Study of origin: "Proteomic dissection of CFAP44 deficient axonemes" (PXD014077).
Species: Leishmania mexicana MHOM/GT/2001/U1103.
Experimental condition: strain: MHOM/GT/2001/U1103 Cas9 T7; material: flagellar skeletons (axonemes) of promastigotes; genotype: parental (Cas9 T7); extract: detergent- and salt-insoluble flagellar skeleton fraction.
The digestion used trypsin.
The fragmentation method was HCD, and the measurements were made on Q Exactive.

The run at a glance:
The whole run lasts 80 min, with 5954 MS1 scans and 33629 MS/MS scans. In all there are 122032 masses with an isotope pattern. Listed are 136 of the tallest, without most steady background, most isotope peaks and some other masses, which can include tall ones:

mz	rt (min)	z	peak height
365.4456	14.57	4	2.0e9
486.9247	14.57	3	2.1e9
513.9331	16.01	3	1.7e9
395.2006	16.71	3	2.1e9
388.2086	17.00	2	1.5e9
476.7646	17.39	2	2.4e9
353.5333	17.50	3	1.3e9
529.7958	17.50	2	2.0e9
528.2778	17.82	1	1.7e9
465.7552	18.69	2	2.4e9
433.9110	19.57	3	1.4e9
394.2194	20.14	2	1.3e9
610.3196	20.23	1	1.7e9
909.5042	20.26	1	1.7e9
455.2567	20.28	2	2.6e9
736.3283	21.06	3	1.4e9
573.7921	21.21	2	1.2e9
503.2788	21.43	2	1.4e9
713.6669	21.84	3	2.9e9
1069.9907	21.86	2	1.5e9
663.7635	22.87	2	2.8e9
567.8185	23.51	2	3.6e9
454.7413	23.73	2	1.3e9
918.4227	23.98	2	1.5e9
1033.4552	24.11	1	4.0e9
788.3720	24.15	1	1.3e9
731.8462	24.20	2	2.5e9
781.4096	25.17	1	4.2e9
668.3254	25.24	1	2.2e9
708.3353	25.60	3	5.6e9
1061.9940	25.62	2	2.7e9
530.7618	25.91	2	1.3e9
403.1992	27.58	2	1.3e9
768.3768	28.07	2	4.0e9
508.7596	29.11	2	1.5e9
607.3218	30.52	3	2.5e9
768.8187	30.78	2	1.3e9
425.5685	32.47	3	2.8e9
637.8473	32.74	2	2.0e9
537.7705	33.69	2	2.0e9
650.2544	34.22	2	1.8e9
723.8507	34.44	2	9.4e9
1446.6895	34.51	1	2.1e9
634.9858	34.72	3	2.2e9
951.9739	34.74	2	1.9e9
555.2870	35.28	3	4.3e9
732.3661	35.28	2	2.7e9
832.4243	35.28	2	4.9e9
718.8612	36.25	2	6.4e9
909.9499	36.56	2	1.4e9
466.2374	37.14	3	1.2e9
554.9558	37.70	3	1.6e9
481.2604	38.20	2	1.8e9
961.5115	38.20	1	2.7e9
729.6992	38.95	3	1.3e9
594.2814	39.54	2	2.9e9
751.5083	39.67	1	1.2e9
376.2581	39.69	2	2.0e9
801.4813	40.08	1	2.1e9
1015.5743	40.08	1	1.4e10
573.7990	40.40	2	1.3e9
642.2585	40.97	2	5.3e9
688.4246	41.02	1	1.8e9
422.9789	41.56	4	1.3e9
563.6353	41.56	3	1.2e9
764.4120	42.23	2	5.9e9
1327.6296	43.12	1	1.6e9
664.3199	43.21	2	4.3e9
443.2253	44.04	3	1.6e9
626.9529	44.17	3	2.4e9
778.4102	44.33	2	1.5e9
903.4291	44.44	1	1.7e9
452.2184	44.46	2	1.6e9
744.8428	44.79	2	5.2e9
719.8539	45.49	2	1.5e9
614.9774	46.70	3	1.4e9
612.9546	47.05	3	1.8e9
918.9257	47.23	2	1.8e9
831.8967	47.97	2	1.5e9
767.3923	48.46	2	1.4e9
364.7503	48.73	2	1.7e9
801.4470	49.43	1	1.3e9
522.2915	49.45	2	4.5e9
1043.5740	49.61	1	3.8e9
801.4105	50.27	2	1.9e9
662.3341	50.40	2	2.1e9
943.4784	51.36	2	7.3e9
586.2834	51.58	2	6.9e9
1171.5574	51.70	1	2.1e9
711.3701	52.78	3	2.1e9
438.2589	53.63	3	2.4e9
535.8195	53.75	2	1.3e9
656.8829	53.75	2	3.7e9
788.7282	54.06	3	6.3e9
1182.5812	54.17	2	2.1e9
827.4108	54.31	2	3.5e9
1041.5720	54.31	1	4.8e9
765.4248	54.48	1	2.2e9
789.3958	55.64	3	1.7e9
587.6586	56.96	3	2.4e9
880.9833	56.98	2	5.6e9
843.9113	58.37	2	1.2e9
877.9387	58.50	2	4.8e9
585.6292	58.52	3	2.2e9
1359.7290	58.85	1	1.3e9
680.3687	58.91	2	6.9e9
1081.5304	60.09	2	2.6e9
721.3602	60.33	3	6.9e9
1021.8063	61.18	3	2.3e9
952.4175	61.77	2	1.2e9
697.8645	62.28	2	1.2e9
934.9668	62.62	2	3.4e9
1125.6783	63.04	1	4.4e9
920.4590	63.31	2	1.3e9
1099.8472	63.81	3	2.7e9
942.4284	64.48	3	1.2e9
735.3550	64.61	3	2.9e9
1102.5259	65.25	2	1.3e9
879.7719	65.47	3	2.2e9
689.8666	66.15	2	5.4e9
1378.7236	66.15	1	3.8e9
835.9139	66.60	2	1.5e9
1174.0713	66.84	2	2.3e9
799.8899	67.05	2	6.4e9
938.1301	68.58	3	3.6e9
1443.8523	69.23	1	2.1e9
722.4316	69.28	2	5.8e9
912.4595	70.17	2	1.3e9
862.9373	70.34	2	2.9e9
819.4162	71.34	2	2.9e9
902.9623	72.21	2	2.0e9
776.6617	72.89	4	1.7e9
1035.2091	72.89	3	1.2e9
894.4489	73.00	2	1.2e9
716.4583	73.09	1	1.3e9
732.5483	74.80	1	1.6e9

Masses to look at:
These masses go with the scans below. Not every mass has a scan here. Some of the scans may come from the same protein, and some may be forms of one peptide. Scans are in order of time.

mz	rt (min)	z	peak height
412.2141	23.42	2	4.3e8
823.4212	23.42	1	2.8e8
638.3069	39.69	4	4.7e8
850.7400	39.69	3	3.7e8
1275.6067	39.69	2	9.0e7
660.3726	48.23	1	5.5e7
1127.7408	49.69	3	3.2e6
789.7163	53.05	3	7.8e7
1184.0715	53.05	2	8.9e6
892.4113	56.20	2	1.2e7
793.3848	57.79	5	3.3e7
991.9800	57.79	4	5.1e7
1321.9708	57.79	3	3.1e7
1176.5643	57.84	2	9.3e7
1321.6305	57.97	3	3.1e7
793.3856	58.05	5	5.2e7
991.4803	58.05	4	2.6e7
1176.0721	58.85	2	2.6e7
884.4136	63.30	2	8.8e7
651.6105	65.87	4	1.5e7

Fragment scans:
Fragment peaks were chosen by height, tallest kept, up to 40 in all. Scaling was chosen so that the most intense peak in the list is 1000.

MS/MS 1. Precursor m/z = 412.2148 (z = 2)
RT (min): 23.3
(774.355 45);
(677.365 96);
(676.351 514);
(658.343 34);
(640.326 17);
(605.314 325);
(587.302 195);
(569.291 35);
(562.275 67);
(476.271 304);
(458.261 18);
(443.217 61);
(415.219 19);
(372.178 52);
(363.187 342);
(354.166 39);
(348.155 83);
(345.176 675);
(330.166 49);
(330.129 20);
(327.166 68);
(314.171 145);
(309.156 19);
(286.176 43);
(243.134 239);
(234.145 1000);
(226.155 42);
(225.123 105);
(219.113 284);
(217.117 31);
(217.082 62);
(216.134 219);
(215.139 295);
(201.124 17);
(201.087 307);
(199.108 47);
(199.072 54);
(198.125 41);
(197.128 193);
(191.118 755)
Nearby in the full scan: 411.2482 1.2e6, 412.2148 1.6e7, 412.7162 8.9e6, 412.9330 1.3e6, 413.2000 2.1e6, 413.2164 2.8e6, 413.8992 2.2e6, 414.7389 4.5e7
Ranking:
#1 FAEIESK (very strong, 99%)
Marked peaks: 191.118: a2 | 199.072: ES-H2O internal | 201.087: AE internal | 215.139: EI-CO internal | 216.134: y2-H2O | 217.082: ES internal | 217.117: y2-NH3 | 219.113: b2 | 225.123: EI-H2O internal | 234.145: y2 | 243.134: EI internal | 314.171: AEI internal | 330.166: y6-NH3^2 | 345.176: y3-H2O | 348.155: b3 | 354.166: EIE-H2O internal | 363.187: y3 | 372.178: EIE internal | 443.217: AEIE internal | 458.261: y4-H2O | 476.271: y4 | 587.302: y5-H2O | 605.314: y5 | 658.343: y6-H2O | 676.351: y6

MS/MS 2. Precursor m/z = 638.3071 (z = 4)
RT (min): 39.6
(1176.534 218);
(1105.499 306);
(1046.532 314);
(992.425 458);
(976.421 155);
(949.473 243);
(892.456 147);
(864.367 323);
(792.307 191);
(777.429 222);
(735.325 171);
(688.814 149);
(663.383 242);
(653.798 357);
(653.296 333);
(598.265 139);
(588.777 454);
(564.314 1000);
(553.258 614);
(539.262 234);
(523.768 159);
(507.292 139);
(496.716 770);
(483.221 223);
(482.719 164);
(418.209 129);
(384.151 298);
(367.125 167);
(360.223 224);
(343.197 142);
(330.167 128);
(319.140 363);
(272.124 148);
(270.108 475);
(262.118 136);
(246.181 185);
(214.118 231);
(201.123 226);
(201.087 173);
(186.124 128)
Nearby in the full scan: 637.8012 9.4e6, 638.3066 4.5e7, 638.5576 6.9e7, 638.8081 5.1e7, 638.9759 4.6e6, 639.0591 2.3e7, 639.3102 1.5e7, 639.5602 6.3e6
Ranking:
#1 SIEMHHEQLAEAQPGDNVGFNVK (very strong, 99%)
Marked peaks: 186.124: NV-CO internal | 201.087: AE internal | 201.123: b2 | 214.118: NV internal | 246.181: y2 | 262.118: FN internal | 270.108: PGD internal | 272.124: AEA internal | 319.140: GFN internal | 330.167: b3 | 343.197: y3-NH3 | 360.223: y3 | 384.151: PGDN internal | 418.209: NVGF internal | 483.221: PGDNV internal | 496.716: b8^2 | 507.292: y4 | 523.768: y10^2 | 553.258: b9^2 | 564.314: y5 | 588.777: b10^2 | 598.265: b5 | 653.296: b11^2 | 653.798: b11^2 isotope | 663.383: y6 | 688.814: b12^2 | 735.325: b6 | 777.429: y7 | 864.367: b7 | 892.456: y8 | 949.473: y9 | 992.425: b8 | 1046.532: y10 | 1105.499: b9

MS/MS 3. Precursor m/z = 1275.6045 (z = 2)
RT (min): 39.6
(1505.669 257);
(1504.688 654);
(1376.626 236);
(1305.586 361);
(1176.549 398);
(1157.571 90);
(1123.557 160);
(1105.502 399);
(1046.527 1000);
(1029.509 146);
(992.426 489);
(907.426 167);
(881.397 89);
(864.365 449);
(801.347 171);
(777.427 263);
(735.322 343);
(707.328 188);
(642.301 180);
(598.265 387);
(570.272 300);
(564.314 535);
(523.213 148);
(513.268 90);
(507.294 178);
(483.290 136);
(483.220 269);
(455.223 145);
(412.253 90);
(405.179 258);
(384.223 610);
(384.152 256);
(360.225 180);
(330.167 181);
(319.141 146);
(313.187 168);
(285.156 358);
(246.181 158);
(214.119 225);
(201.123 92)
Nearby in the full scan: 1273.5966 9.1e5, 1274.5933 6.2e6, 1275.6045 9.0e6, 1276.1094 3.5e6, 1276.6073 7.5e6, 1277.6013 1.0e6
Same neutral mass as scan 2, at another charge and at about the same time. The peaks in common include scan 2's b8, b9, y2, y3, y4, y5, y7 and y10.
Ranking:
#1 SIEMHHEQLAEAQPGDNVGFNVK (very strong, 99%)
Marked peaks: 201.123: b2 | 214.119: NV internal | 246.181: y2 | 313.187: QLA internal | 319.141: GFN internal | 330.167: b3 | 360.225: y3 | 384.152: PGDN internal | 483.220: PGDNV internal | 507.294: y4 | 564.314: y5 | 570.272: a5 | 598.265: b5 | 707.328: a6 | 735.322: b6 | 777.427: y7 | 864.365: b7 | 992.426: b8 | 1029.509: y10-NH3 | 1046.527: y10 | 1105.502: b9 | 1157.571: y11-NH3 | 1176.549: b10 | 1305.586: b11 | 1376.626: b12 | 1504.688: b13

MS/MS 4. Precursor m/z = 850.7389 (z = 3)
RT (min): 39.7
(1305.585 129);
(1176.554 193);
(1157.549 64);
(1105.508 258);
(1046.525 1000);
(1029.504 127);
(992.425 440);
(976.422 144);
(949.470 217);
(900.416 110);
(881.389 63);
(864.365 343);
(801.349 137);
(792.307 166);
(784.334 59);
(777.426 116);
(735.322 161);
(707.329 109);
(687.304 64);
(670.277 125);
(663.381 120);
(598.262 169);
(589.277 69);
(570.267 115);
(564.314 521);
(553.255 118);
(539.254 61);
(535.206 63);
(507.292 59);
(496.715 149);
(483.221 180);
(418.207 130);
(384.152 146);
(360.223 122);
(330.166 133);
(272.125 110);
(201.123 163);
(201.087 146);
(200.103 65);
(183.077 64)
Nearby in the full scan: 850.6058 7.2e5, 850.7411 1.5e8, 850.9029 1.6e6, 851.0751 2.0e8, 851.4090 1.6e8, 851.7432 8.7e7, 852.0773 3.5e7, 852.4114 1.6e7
Same neutral mass as scan 3, at another charge and at about the same time. The peaks in common include scan 3's b9, b10, b11, y3, y4, y5, y7 and y10.
Ranking:
#1 SIEMHHEQLAEAQPGDNVGFNVK (very strong, 99%)
Marked peaks: 183.077: AE-H2O internal | 200.103: AQ internal | 201.087: AE internal | 201.123: b2 | 272.125: AEA internal | 330.166: b3 | 360.223: y3 | 384.152: PGDN internal | 418.207: NVGF internal | 483.221: PGDNV internal | 496.715: b8^2 | 507.292: y4 | 535.206: EMHH internal | 553.255: b9^2 | 564.314: y5 | 570.267: a5 | 598.262: b5 | 663.381: y6 | 707.329: a6 | 735.322: b6 | 777.426: y7 | 864.365: b7 | 949.470: y9 | 992.425: b8 | 1029.504: y10-NH3 | 1046.525: y10 | 1105.508: b9 | 1157.549: y11-NH3 | 1176.554: b10 | 1305.585: b11

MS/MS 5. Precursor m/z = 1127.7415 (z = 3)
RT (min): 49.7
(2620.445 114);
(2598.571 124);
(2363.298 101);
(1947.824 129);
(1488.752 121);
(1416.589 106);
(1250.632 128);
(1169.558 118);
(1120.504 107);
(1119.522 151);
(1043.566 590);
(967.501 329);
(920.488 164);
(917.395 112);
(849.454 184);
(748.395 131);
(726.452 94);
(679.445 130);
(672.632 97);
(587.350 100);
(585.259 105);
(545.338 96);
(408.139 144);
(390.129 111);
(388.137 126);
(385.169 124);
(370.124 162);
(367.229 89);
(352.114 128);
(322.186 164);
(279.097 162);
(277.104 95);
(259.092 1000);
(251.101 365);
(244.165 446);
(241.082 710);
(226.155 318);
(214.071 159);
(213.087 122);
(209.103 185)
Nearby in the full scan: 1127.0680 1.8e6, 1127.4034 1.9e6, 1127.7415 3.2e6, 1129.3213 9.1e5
Ranking: none found

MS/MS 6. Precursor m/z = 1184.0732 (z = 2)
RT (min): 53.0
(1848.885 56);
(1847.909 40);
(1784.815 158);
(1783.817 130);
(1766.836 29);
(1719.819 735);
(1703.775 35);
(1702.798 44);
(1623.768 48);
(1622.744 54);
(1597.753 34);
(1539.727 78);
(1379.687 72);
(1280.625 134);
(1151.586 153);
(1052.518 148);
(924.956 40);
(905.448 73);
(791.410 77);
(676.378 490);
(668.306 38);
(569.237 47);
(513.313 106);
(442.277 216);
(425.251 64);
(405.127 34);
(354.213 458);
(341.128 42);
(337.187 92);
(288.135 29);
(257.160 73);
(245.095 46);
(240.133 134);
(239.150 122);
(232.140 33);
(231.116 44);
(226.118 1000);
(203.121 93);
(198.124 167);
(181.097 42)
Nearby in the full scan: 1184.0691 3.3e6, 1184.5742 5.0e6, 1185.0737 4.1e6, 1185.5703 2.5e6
Ranking:
#1 MVPQKPM[+15.9949]C[+57.0215]VEVFNDYAPLGR (very strong, 99%)
Marked peaks: 203.121: a2 | 231.116: b2 | 232.140: y2 | 354.213: PQK internal | 405.127: PM[+15.9949]C[+57.0215] internal | 425.251: y4-NH3 | 442.277: y4 | 513.313: y5 | 676.378: y6 | 791.410: y7 | 905.448: y8 | 1052.518: y9 | 1151.586: y10 | 1280.625: y11 | 1379.687: y12 | 1539.727: y13 | 1719.819: y15-CH4SO | 1783.817: y15 | 1784.815: y15 isotope | 1847.909: y16-CH4SO

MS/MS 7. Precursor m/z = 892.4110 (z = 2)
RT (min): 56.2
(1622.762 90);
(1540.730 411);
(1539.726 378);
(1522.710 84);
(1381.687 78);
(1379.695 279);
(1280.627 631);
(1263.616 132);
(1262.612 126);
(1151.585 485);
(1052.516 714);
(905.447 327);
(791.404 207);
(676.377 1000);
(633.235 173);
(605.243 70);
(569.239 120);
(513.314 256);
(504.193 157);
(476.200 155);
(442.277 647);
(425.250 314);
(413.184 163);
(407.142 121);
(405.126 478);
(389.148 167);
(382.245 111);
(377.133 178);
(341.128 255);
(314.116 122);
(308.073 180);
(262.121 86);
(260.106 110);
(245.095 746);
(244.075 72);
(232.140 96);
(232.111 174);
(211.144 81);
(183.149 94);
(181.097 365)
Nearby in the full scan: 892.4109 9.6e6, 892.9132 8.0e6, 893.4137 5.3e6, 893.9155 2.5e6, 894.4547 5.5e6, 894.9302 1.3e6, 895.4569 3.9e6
Relative to scan 6, this peptide measures about 583.32 Da lighter. The peaks in common include that scan's y6, y7, y8, y9, y10, y11, y12 and y13.
Ranking:
#1 PM[+15.9949]C[+57.0215]VEVFNDYAPLGR (very strong, 99%)
Marked peaks: 181.097: b2-CH4SO | 183.149: PL-CO internal | 211.144: PL internal | 232.111: C[+57.0215]V-CO internal | 232.140: y2 | 245.095: b2 | 260.106: C[+57.0215]V internal | 262.121: FN internal | 308.073: M[+15.9949]C[+57.0215] internal | 341.128: b3-CH4SO | 377.133: a3 | 389.148: C[+57.0215]VE internal | 405.126: b3 | 407.142: M[+15.9949]C[+57.0215]V internal | 425.250: y4-NH3 | 442.277: y4 | 476.200: a4 | 504.193: b4 | 513.314: y5 | 569.239: b5-CH4SO | 605.243: a5 | 633.235: b5 | 676.377: y6 | 791.404: y7 | 905.447: y8 | 1052.516: y9 | 1151.585: y10 | 1262.612: y11-H2O | 1263.616: y11-H2O isotope | 1280.627: y11 | 1379.695: y12 | 1522.710: y13-NH3 | 1539.726: y13 | 1540.730: y13 isotope | 1622.762: y14-CH4SO

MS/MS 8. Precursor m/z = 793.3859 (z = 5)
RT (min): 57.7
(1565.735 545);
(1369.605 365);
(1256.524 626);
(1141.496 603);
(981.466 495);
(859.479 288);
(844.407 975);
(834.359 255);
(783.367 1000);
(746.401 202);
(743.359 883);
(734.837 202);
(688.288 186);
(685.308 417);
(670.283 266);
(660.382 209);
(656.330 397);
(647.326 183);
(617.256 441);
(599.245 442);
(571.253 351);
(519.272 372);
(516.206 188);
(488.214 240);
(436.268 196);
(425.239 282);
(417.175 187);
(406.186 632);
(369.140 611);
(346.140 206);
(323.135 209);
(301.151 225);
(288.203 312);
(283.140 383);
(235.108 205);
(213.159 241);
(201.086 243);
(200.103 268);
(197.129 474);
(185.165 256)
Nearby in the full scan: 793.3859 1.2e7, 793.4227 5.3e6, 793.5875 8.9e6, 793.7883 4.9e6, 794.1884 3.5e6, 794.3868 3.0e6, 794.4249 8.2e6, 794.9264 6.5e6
Ranking:
#1 EAADFTAQVIVLNHPGQISN[+0.9840]GYAPVLDC[+57.0215]HTSHIAC[+57.0215]R (weak, 55%)
#2 EAADFTAQVIVLN[+0.9840]HPGQISNGYAPVLDC[+57.0215]HTSHIAC[+57.0215]R (very weak, 15%)
#3 EAADFTAQVIVLNHPGQISNGYAPVLDC[+57.0215]HTSHIAC[+57.0215]R at M+1 (very weak, 15%)
#4 something unlisted (very weak, 15%)
The 1 Da shift has two readings: isotope or deamidation.
Marked peaks, taking the likeliest candidate: 185.165: VI-CO internal | 197.129: PV internal | 200.103: AQ internal | 201.086: b2 | 213.159: VI internal | 235.108: YA internal | 283.140: PGQ internal | 301.151: TAQ internal | 369.140: b4-H2O | 406.186: y3 | 425.239: PVLD internal | 488.214: VLDC[+57.0215] internal | 516.206: b5-H2O | 519.272: y4 | 571.253: y9^2 | 617.256: b6-H2O | 656.330: y5 | 685.308: y11^2 | 688.288: b7-H2O | 734.837: y12^2 | 743.359: y6 | 783.367: y13^2 | 834.359: b8 | 844.407: y7 | 981.466: y8 | 1141.496: y9 | 1256.524: y10 | 1369.605: y11 | 1565.735: y13

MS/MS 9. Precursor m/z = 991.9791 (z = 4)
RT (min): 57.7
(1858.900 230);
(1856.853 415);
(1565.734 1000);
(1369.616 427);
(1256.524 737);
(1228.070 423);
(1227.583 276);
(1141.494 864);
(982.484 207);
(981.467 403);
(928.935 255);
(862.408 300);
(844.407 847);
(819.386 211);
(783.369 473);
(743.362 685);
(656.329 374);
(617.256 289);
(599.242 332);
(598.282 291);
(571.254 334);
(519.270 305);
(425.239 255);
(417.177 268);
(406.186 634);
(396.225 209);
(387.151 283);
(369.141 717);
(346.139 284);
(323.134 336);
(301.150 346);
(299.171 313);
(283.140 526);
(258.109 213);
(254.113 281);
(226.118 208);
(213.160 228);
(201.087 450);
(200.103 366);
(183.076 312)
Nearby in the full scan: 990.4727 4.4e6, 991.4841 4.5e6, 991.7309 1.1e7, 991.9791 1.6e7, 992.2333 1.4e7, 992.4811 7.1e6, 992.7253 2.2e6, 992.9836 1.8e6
Ranking:
#1 EAADFTAQVIVLNHPGQISN[+0.9840]GYAPVLDC[+57.0215]HTSHIAC[+57.0215]R at M+2 (strong, 85%)
#2 something unlisted (very weak, 15%)
Marked peaks: 183.076: b2-H2O | 200.103: AQ internal | 201.087: b2 | 213.160: VI internal | 254.113: b3-H2O | 258.109: AAD internal | 283.140: PGQ internal | 299.171: AQV internal | 301.150: TAQ internal | 369.141: b4-H2O | 387.151: b4 | 396.225: PGQI internal | 406.186: y3 | 425.239: PVLD internal | 519.270: y4 | 571.254: y9^2 | 598.282: PGQISN[+0.9840] internal | 617.256: b6-H2O | 656.329: y5 | 743.362: y6 | 783.369: y13^2 | 844.407: y7 | 928.935: y16^2 | 981.467: y8 | 1141.494: y9 | 1256.524: y10 | 1369.616: y11 | 1565.734: y13 | 1856.853: y16

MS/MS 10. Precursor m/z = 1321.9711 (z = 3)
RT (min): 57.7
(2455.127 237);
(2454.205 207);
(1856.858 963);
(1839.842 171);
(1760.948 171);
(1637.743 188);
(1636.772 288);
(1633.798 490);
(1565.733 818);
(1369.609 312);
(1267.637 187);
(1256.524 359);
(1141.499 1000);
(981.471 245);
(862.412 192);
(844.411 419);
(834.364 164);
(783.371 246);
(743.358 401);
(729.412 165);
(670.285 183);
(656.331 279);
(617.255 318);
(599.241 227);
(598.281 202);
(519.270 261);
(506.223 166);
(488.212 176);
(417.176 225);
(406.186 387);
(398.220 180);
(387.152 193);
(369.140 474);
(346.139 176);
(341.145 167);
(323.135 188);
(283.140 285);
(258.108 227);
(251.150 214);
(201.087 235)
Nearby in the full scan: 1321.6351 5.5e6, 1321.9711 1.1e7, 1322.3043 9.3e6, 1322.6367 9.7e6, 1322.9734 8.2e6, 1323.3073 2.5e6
Ranking:
#1 EAADFTAQVIVLNHPGQISN[+0.9840]GYAPVLDC[+57.0215]HTSHIAC[+57.0215]R at M+1 (moderate, 80%)
#2 EAADFTAQVIVLN[+0.9840]HPGQISNGYAPVLDC[+57.0215]HTSHIAC[+57.0215]R at M+1 (very weak, 5%)
#3 something unlisted (very weak, 15%)
Marked peaks, taking the likeliest candidate: 201.087: b2 | 251.150: HI internal | 258.108: AAD internal | 283.140: PGQ internal | 369.140: b4-H2O | 387.152: b4 | 406.186: y3 | 519.270: y4 | 598.281: PGQISN[+0.9840] internal | 617.255: b6-H2O | 656.331: y5 | 743.358: y6 | 783.371: y13^2 | 834.364: b8 | 844.411: y7 | 981.471: y8 | 1141.499: y9 | 1256.524: y10 | 1369.609: y11 | 1565.733: y13 | 1636.772: y14 | 1839.842: y16-NH3 | 1856.858: y16

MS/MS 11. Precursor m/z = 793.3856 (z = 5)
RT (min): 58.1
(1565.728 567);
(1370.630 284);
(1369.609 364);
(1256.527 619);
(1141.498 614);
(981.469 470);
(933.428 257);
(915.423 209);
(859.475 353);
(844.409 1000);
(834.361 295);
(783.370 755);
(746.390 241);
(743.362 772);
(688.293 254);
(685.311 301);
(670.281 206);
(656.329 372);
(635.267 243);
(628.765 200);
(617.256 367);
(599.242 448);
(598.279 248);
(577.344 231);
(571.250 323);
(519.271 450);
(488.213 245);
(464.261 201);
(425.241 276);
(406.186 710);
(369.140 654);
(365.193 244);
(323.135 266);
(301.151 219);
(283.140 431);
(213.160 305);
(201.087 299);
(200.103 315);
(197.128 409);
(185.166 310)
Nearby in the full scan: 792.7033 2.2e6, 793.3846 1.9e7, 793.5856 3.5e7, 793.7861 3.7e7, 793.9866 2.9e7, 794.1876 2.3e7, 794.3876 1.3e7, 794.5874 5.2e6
Ranking:
#1 EAADFTAQVIVLNHPGQISN[+0.9840]GYAPVLDC[+57.0215]HTSHIAC[+57.0215]R (weak, 60%)
#2 EAADFTAQVIVLN[+0.9840]HPGQISNGYAPVLDC[+57.0215]HTSHIAC[+57.0215]R (very weak, 15%)
#3 EAADFTAQVIVLNHPGQISNGYAPVLDC[+57.0215]HTSHIAC[+57.0215]R at M+1 (very weak, 10%)
#4 something unlisted (very weak, 15%)
The 1 Da shift has two readings: isotope or deamidation.
Marked peaks, taking the likeliest candidate: 185.166: VI-CO internal | 197.128: PV internal | 200.103: AQ internal | 201.087: b2 | 213.160: VI internal | 283.140: PGQ internal | 301.151: TAQ internal | 365.193: LNH internal | 369.140: b4-H2O | 406.186: y3 | 425.241: PVLD internal | 464.261: VLNH internal | 519.271: y4 | 571.250: y9^2 | 598.279: PGQISN[+0.9840] internal | 617.256: b6-H2O | 628.765: y10^2 | 635.267: b6 | 656.329: y5 | 685.311: y11^2 | 688.293: b7-H2O | 743.362: y6 | 746.390: b14-H2O^2 | 783.370: y13^2 | 834.361: b8 | 844.409: y7 | 915.423: b9-H2O | 933.428: b9 | 981.469: y8 | 1141.498: y9 | 1256.527: y10 | 1369.609: y11 | 1565.728: y13

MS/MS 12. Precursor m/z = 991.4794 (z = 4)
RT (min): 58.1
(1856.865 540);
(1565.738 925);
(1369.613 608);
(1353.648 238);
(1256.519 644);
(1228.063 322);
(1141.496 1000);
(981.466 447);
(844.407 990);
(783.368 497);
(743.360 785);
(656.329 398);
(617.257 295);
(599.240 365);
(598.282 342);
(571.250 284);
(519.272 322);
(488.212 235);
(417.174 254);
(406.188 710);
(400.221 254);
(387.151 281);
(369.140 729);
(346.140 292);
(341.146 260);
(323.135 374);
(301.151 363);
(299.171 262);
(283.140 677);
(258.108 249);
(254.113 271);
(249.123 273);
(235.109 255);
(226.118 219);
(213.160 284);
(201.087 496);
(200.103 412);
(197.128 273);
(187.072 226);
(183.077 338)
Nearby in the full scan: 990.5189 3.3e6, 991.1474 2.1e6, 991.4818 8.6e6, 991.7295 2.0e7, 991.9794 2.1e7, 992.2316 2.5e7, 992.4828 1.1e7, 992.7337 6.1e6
Ranking:
#1 EAADFTAQVIVLNHPGQISN[+0.9840]GYAPVLDC[+57.0215]HTSHIAC[+57.0215]R (moderate, 65%)
#2 EAADFTAQVIVLN[+0.9840]HPGQISNGYAPVLDC[+57.0215]HTSHIAC[+57.0215]R (very weak, 15%)
#3 EAADFTAQVIVLNHPGQISNGYAPVLDC[+57.0215]HTSHIAC[+57.0215]R at M+1 (very weak, 5%)
#4 something unlisted (very weak, 15%)
The 1 Da shift has two readings: isotope or deamidation.
Marked peaks, taking the likeliest candidate: 183.077: b2-H2O | 187.072: AD internal | 197.128: PV internal | 200.103: AQ internal | 201.087: b2 | 213.160: VI internal | 235.109: YA internal | 249.123: FT internal | 254.113: b3-H2O | 258.108: AAD internal | 283.140: PGQ internal | 299.171: AQV internal | 301.151: TAQ internal | 369.140: b4-H2O | 387.151: b4 | 400.221: TAQV internal | 406.188: y3 | 519.272: y4 | 571.250: y9^2 | 598.282: PGQISN[+0.9840] internal | 617.257: b6-H2O | 656.329: y5 | 743.360: y6 | 783.368: y13^2 | 844.407: y7 | 981.466: y8 | 1141.496: y9 | 1256.519: y10 | 1369.613: y11 | 1565.738: y13 | 1856.865: y16

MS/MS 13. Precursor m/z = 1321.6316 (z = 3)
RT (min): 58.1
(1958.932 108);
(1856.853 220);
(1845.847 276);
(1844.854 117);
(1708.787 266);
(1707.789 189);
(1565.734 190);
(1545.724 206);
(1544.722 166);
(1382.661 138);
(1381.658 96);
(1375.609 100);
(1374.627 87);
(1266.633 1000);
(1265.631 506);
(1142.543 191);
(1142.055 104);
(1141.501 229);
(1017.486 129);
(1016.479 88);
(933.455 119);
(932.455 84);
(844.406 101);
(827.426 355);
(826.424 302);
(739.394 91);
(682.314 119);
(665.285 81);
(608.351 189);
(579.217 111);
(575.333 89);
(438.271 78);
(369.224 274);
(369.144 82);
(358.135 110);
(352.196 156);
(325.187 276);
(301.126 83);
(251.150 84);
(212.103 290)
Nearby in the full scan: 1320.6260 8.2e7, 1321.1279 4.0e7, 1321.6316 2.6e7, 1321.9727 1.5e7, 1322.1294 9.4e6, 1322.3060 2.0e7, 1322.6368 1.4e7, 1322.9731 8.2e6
Ranking:
#1 EAADFTAQVIVLNHPGQISN[+0.9840]GYAPVLDC[+57.0215]HTSHIAC[+57.0215]R (weak, 45%)
#2 EAADFTAQVIVLN[+0.9840]HPGQISNGYAPVLDC[+57.0215]HTSHIAC[+57.0215]R (very weak, 5%)
#3 something unlisted (weak, 50%)
The doubt is over which residue is modified.
Marked peaks, taking the likeliest candidate: 369.144: b4-H2O | 844.406: y7 | 1141.501: y9 | 1565.734: y13 | 1856.853: y16

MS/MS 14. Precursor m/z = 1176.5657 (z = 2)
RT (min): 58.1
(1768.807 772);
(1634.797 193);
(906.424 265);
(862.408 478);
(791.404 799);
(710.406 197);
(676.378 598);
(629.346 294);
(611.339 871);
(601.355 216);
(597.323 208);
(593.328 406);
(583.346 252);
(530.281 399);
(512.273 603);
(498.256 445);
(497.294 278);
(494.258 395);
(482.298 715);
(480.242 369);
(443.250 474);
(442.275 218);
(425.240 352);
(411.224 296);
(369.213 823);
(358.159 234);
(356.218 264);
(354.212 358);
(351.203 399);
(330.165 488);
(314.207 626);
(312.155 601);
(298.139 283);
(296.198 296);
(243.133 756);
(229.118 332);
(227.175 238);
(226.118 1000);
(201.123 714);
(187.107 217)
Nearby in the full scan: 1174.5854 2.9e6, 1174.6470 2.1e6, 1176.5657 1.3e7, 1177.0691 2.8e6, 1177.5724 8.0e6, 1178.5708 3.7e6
Relative to scan 6, this peptide measures about 15.01 Da lighter. Shared peaks include scan 6's y4, y6 and y7. Shifted by that mass: that scan's y15 to 1768.807.
Ranking:
#1 MVPQKPMC[+57.0215]VEVFN[+0.9840]DYAPLGR (strong, 90%)
Marked peaks: 442.275: y4 | 676.378: y6 | 791.404: y7 | 906.424: y8 | 1768.807: y15

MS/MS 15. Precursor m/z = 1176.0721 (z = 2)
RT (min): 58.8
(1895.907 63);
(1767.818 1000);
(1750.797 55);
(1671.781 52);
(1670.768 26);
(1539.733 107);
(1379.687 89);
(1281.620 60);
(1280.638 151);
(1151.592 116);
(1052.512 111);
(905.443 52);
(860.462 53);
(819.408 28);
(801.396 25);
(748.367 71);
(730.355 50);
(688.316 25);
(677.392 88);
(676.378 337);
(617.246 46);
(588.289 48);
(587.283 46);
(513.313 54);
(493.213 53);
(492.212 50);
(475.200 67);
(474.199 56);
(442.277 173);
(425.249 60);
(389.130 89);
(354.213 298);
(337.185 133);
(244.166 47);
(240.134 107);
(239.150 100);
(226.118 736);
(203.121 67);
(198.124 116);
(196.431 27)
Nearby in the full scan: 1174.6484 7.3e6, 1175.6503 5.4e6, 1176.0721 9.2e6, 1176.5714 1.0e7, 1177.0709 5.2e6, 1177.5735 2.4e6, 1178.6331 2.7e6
Compared with scan 14, this peptide measures about 0.99 Da lighter. The peaks in common include that scan's y4 and y6. Moved by the same mass: scan 14's y8 to 905.443, y15 to 1767.818.
Ranking:
#1 MVPQKPMC[+57.0215]VEVFNDYAPLGR (very strong, 99%)
Marked peaks: 198.124: PQ-CO internal | 203.121: a2 | 226.118: PQ internal | 354.213: PQK internal | 389.130: PMC[+57.0215] internal | 425.249: y4-NH3 | 442.277: y4 | 513.313: y5 | 617.246: PMC[+57.0215]VE internal | 676.378: y6 | 905.443: y8 | 1052.512: y9 | 1151.592: y10 | 1280.638: y11 | 1281.620: b11-H2O | 1379.687: y12 | 1539.733: y13 | 1670.768: y14 | 1750.797: y15-NH3 | 1767.818: y15 | 1895.907: y16

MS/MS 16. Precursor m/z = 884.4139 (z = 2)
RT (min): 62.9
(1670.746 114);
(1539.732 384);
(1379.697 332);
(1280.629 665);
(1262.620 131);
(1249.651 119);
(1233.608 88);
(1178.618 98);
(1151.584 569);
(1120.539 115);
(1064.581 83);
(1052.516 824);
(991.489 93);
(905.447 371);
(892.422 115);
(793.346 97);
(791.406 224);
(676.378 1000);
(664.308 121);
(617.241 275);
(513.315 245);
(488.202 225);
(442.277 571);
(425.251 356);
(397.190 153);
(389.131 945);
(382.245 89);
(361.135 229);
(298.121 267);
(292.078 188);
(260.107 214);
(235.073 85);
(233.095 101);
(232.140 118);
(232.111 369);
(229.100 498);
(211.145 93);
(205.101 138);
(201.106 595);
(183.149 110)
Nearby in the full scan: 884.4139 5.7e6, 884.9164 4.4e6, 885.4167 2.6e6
Against scan 7, the neutral mass is about 15.99 Da lighter. The peaks in common include that scan's y6, y7, y8, y9, y10, y11, y12 and y13. Shifted by that mass: scan 7's b2 to 229.100, b3 to 389.131, b4 to 488.202, b5 to 617.241.
Ranking:
#1 PMC[+57.0215]VEVFNDYAPLGR (very strong, 99%)
Marked peaks: 183.149: PL-CO internal | 201.106: a2 | 211.145: PL internal | 229.100: b2 | 232.111: C[+57.0215]V-CO internal | 232.140: y2 | 260.107: C[+57.0215]V internal | 292.078: MC[+57.0215] internal | 361.135: a3 | 389.131: b3 | 425.251: y4-NH3 | 442.277: y4 | 488.202: b4 | 513.315: y5 | 617.241: b5 | 676.378: y6 | 791.406: y7 | 905.447: y8 | 1052.516: y9 | 1151.584: y10 | 1262.620: y11-H2O | 1280.629: y11 | 1379.697: y12 | 1539.732: y13

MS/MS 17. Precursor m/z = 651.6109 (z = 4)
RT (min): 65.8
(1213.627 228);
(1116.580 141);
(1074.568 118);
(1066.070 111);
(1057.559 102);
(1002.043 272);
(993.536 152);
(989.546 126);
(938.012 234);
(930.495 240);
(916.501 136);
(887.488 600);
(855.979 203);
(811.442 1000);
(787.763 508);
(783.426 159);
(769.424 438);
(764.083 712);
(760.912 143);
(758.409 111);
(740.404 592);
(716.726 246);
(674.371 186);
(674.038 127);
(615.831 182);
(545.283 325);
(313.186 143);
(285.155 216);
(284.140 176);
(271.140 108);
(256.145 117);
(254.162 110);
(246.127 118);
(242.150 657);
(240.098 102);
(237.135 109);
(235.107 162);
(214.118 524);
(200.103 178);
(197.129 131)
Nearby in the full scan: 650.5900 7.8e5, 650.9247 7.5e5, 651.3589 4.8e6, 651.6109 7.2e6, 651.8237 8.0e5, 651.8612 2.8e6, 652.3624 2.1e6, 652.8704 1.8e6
Ranking: none found

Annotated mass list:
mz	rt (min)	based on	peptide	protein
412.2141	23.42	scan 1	FAEIESK	Elongation factor 1-alpha (E9ARD0)
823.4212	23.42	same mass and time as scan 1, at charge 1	FAEIESK	Elongation factor 1-alpha (E9ARD0)
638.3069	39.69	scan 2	SIEMHHEQLAEAQPGDNVGFNVK	Elongation factor 1-alpha (E9ARD0)
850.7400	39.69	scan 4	SIEMHHEQLAEAQPGDNVGFNVK	Elongation factor 1-alpha (E9ARD0)
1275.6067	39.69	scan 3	SIEMHHEQLAEAQPGDNVGFNVK	Elongation factor 1-alpha (E9ARD0)
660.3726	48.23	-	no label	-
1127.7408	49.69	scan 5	no label	-
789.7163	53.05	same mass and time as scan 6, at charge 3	MVPQKPM[+15.9949]C[+57.0215]VEVFNDYAPLGR	Elongation factor 1-alpha (E9ARD0)
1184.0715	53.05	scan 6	MVPQKPM[+15.9949]C[+57.0215]VEVFNDYAPLGR	Elongation factor 1-alpha (E9ARD0)
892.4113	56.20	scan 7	PM[+15.9949]C[+57.0215]VEVFNDYAPLGR	Elongation factor 1-alpha (E9ARD0)
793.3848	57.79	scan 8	EAADFTAQVIVLNHPGQISN[+0.9840]GYAPVLDC[+57.0215]HTSHIAC[+57.0215]R (uncertain)	Elongation factor 1-alpha (E9ARD0)
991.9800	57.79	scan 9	EAADFTAQVIVLNHPGQISN[+0.9840]GYAPVLDC[+57.0215]HTSHIAC[+57.0215]R at M+2	Elongation factor 1-alpha (E9ARD0)
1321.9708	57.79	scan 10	EAADFTAQVIVLNHPGQISN[+0.9840]GYAPVLDC[+57.0215]HTSHIAC[+57.0215]R at M+1 (uncertain)	Elongation factor 1-alpha (E9ARD0)
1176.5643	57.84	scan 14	MVPQKPMC[+57.0215]VEVFN[+0.9840]DYAPLGR	Elongation factor 1-alpha (E9ARD0)
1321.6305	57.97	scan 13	EAADFTAQVIVLNHPGQISN[+0.9840]GYAPVLDC[+57.0215]HTSHIAC[+57.0215]R (only a guess)	Elongation factor 1-alpha (E9ARD0), if the peptide is right
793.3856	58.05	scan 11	EAADFTAQVIVLNHPGQISN[+0.9840]GYAPVLDC[+57.0215]HTSHIAC[+57.0215]R (uncertain)	Elongation factor 1-alpha (E9ARD0)
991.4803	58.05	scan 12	EAADFTAQVIVLNHPGQISN[+0.9840]GYAPVLDC[+57.0215]HTSHIAC[+57.0215]R (uncertain)	Elongation factor 1-alpha (E9ARD0)
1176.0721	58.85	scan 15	MVPQKPMC[+57.0215]VEVFNDYAPLGR	Elongation factor 1-alpha (E9ARD0)
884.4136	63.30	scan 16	PMC[+57.0215]VEVFNDYAPLGR	Elongation factor 1-alpha (E9ARD0)
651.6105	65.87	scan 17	no label	-

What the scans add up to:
- Scans 1, 2, 3, 4, 6, 7, 8, 9, 10, 11, 12, 14, 15 and 16: 5 peptides of Elongation factor 1-alpha (LMXM_17_0080, E9ARD0). These scans cover residues 279-301, 324-366 and 392-411 of its 449 residues. Scan 13 may belong here too.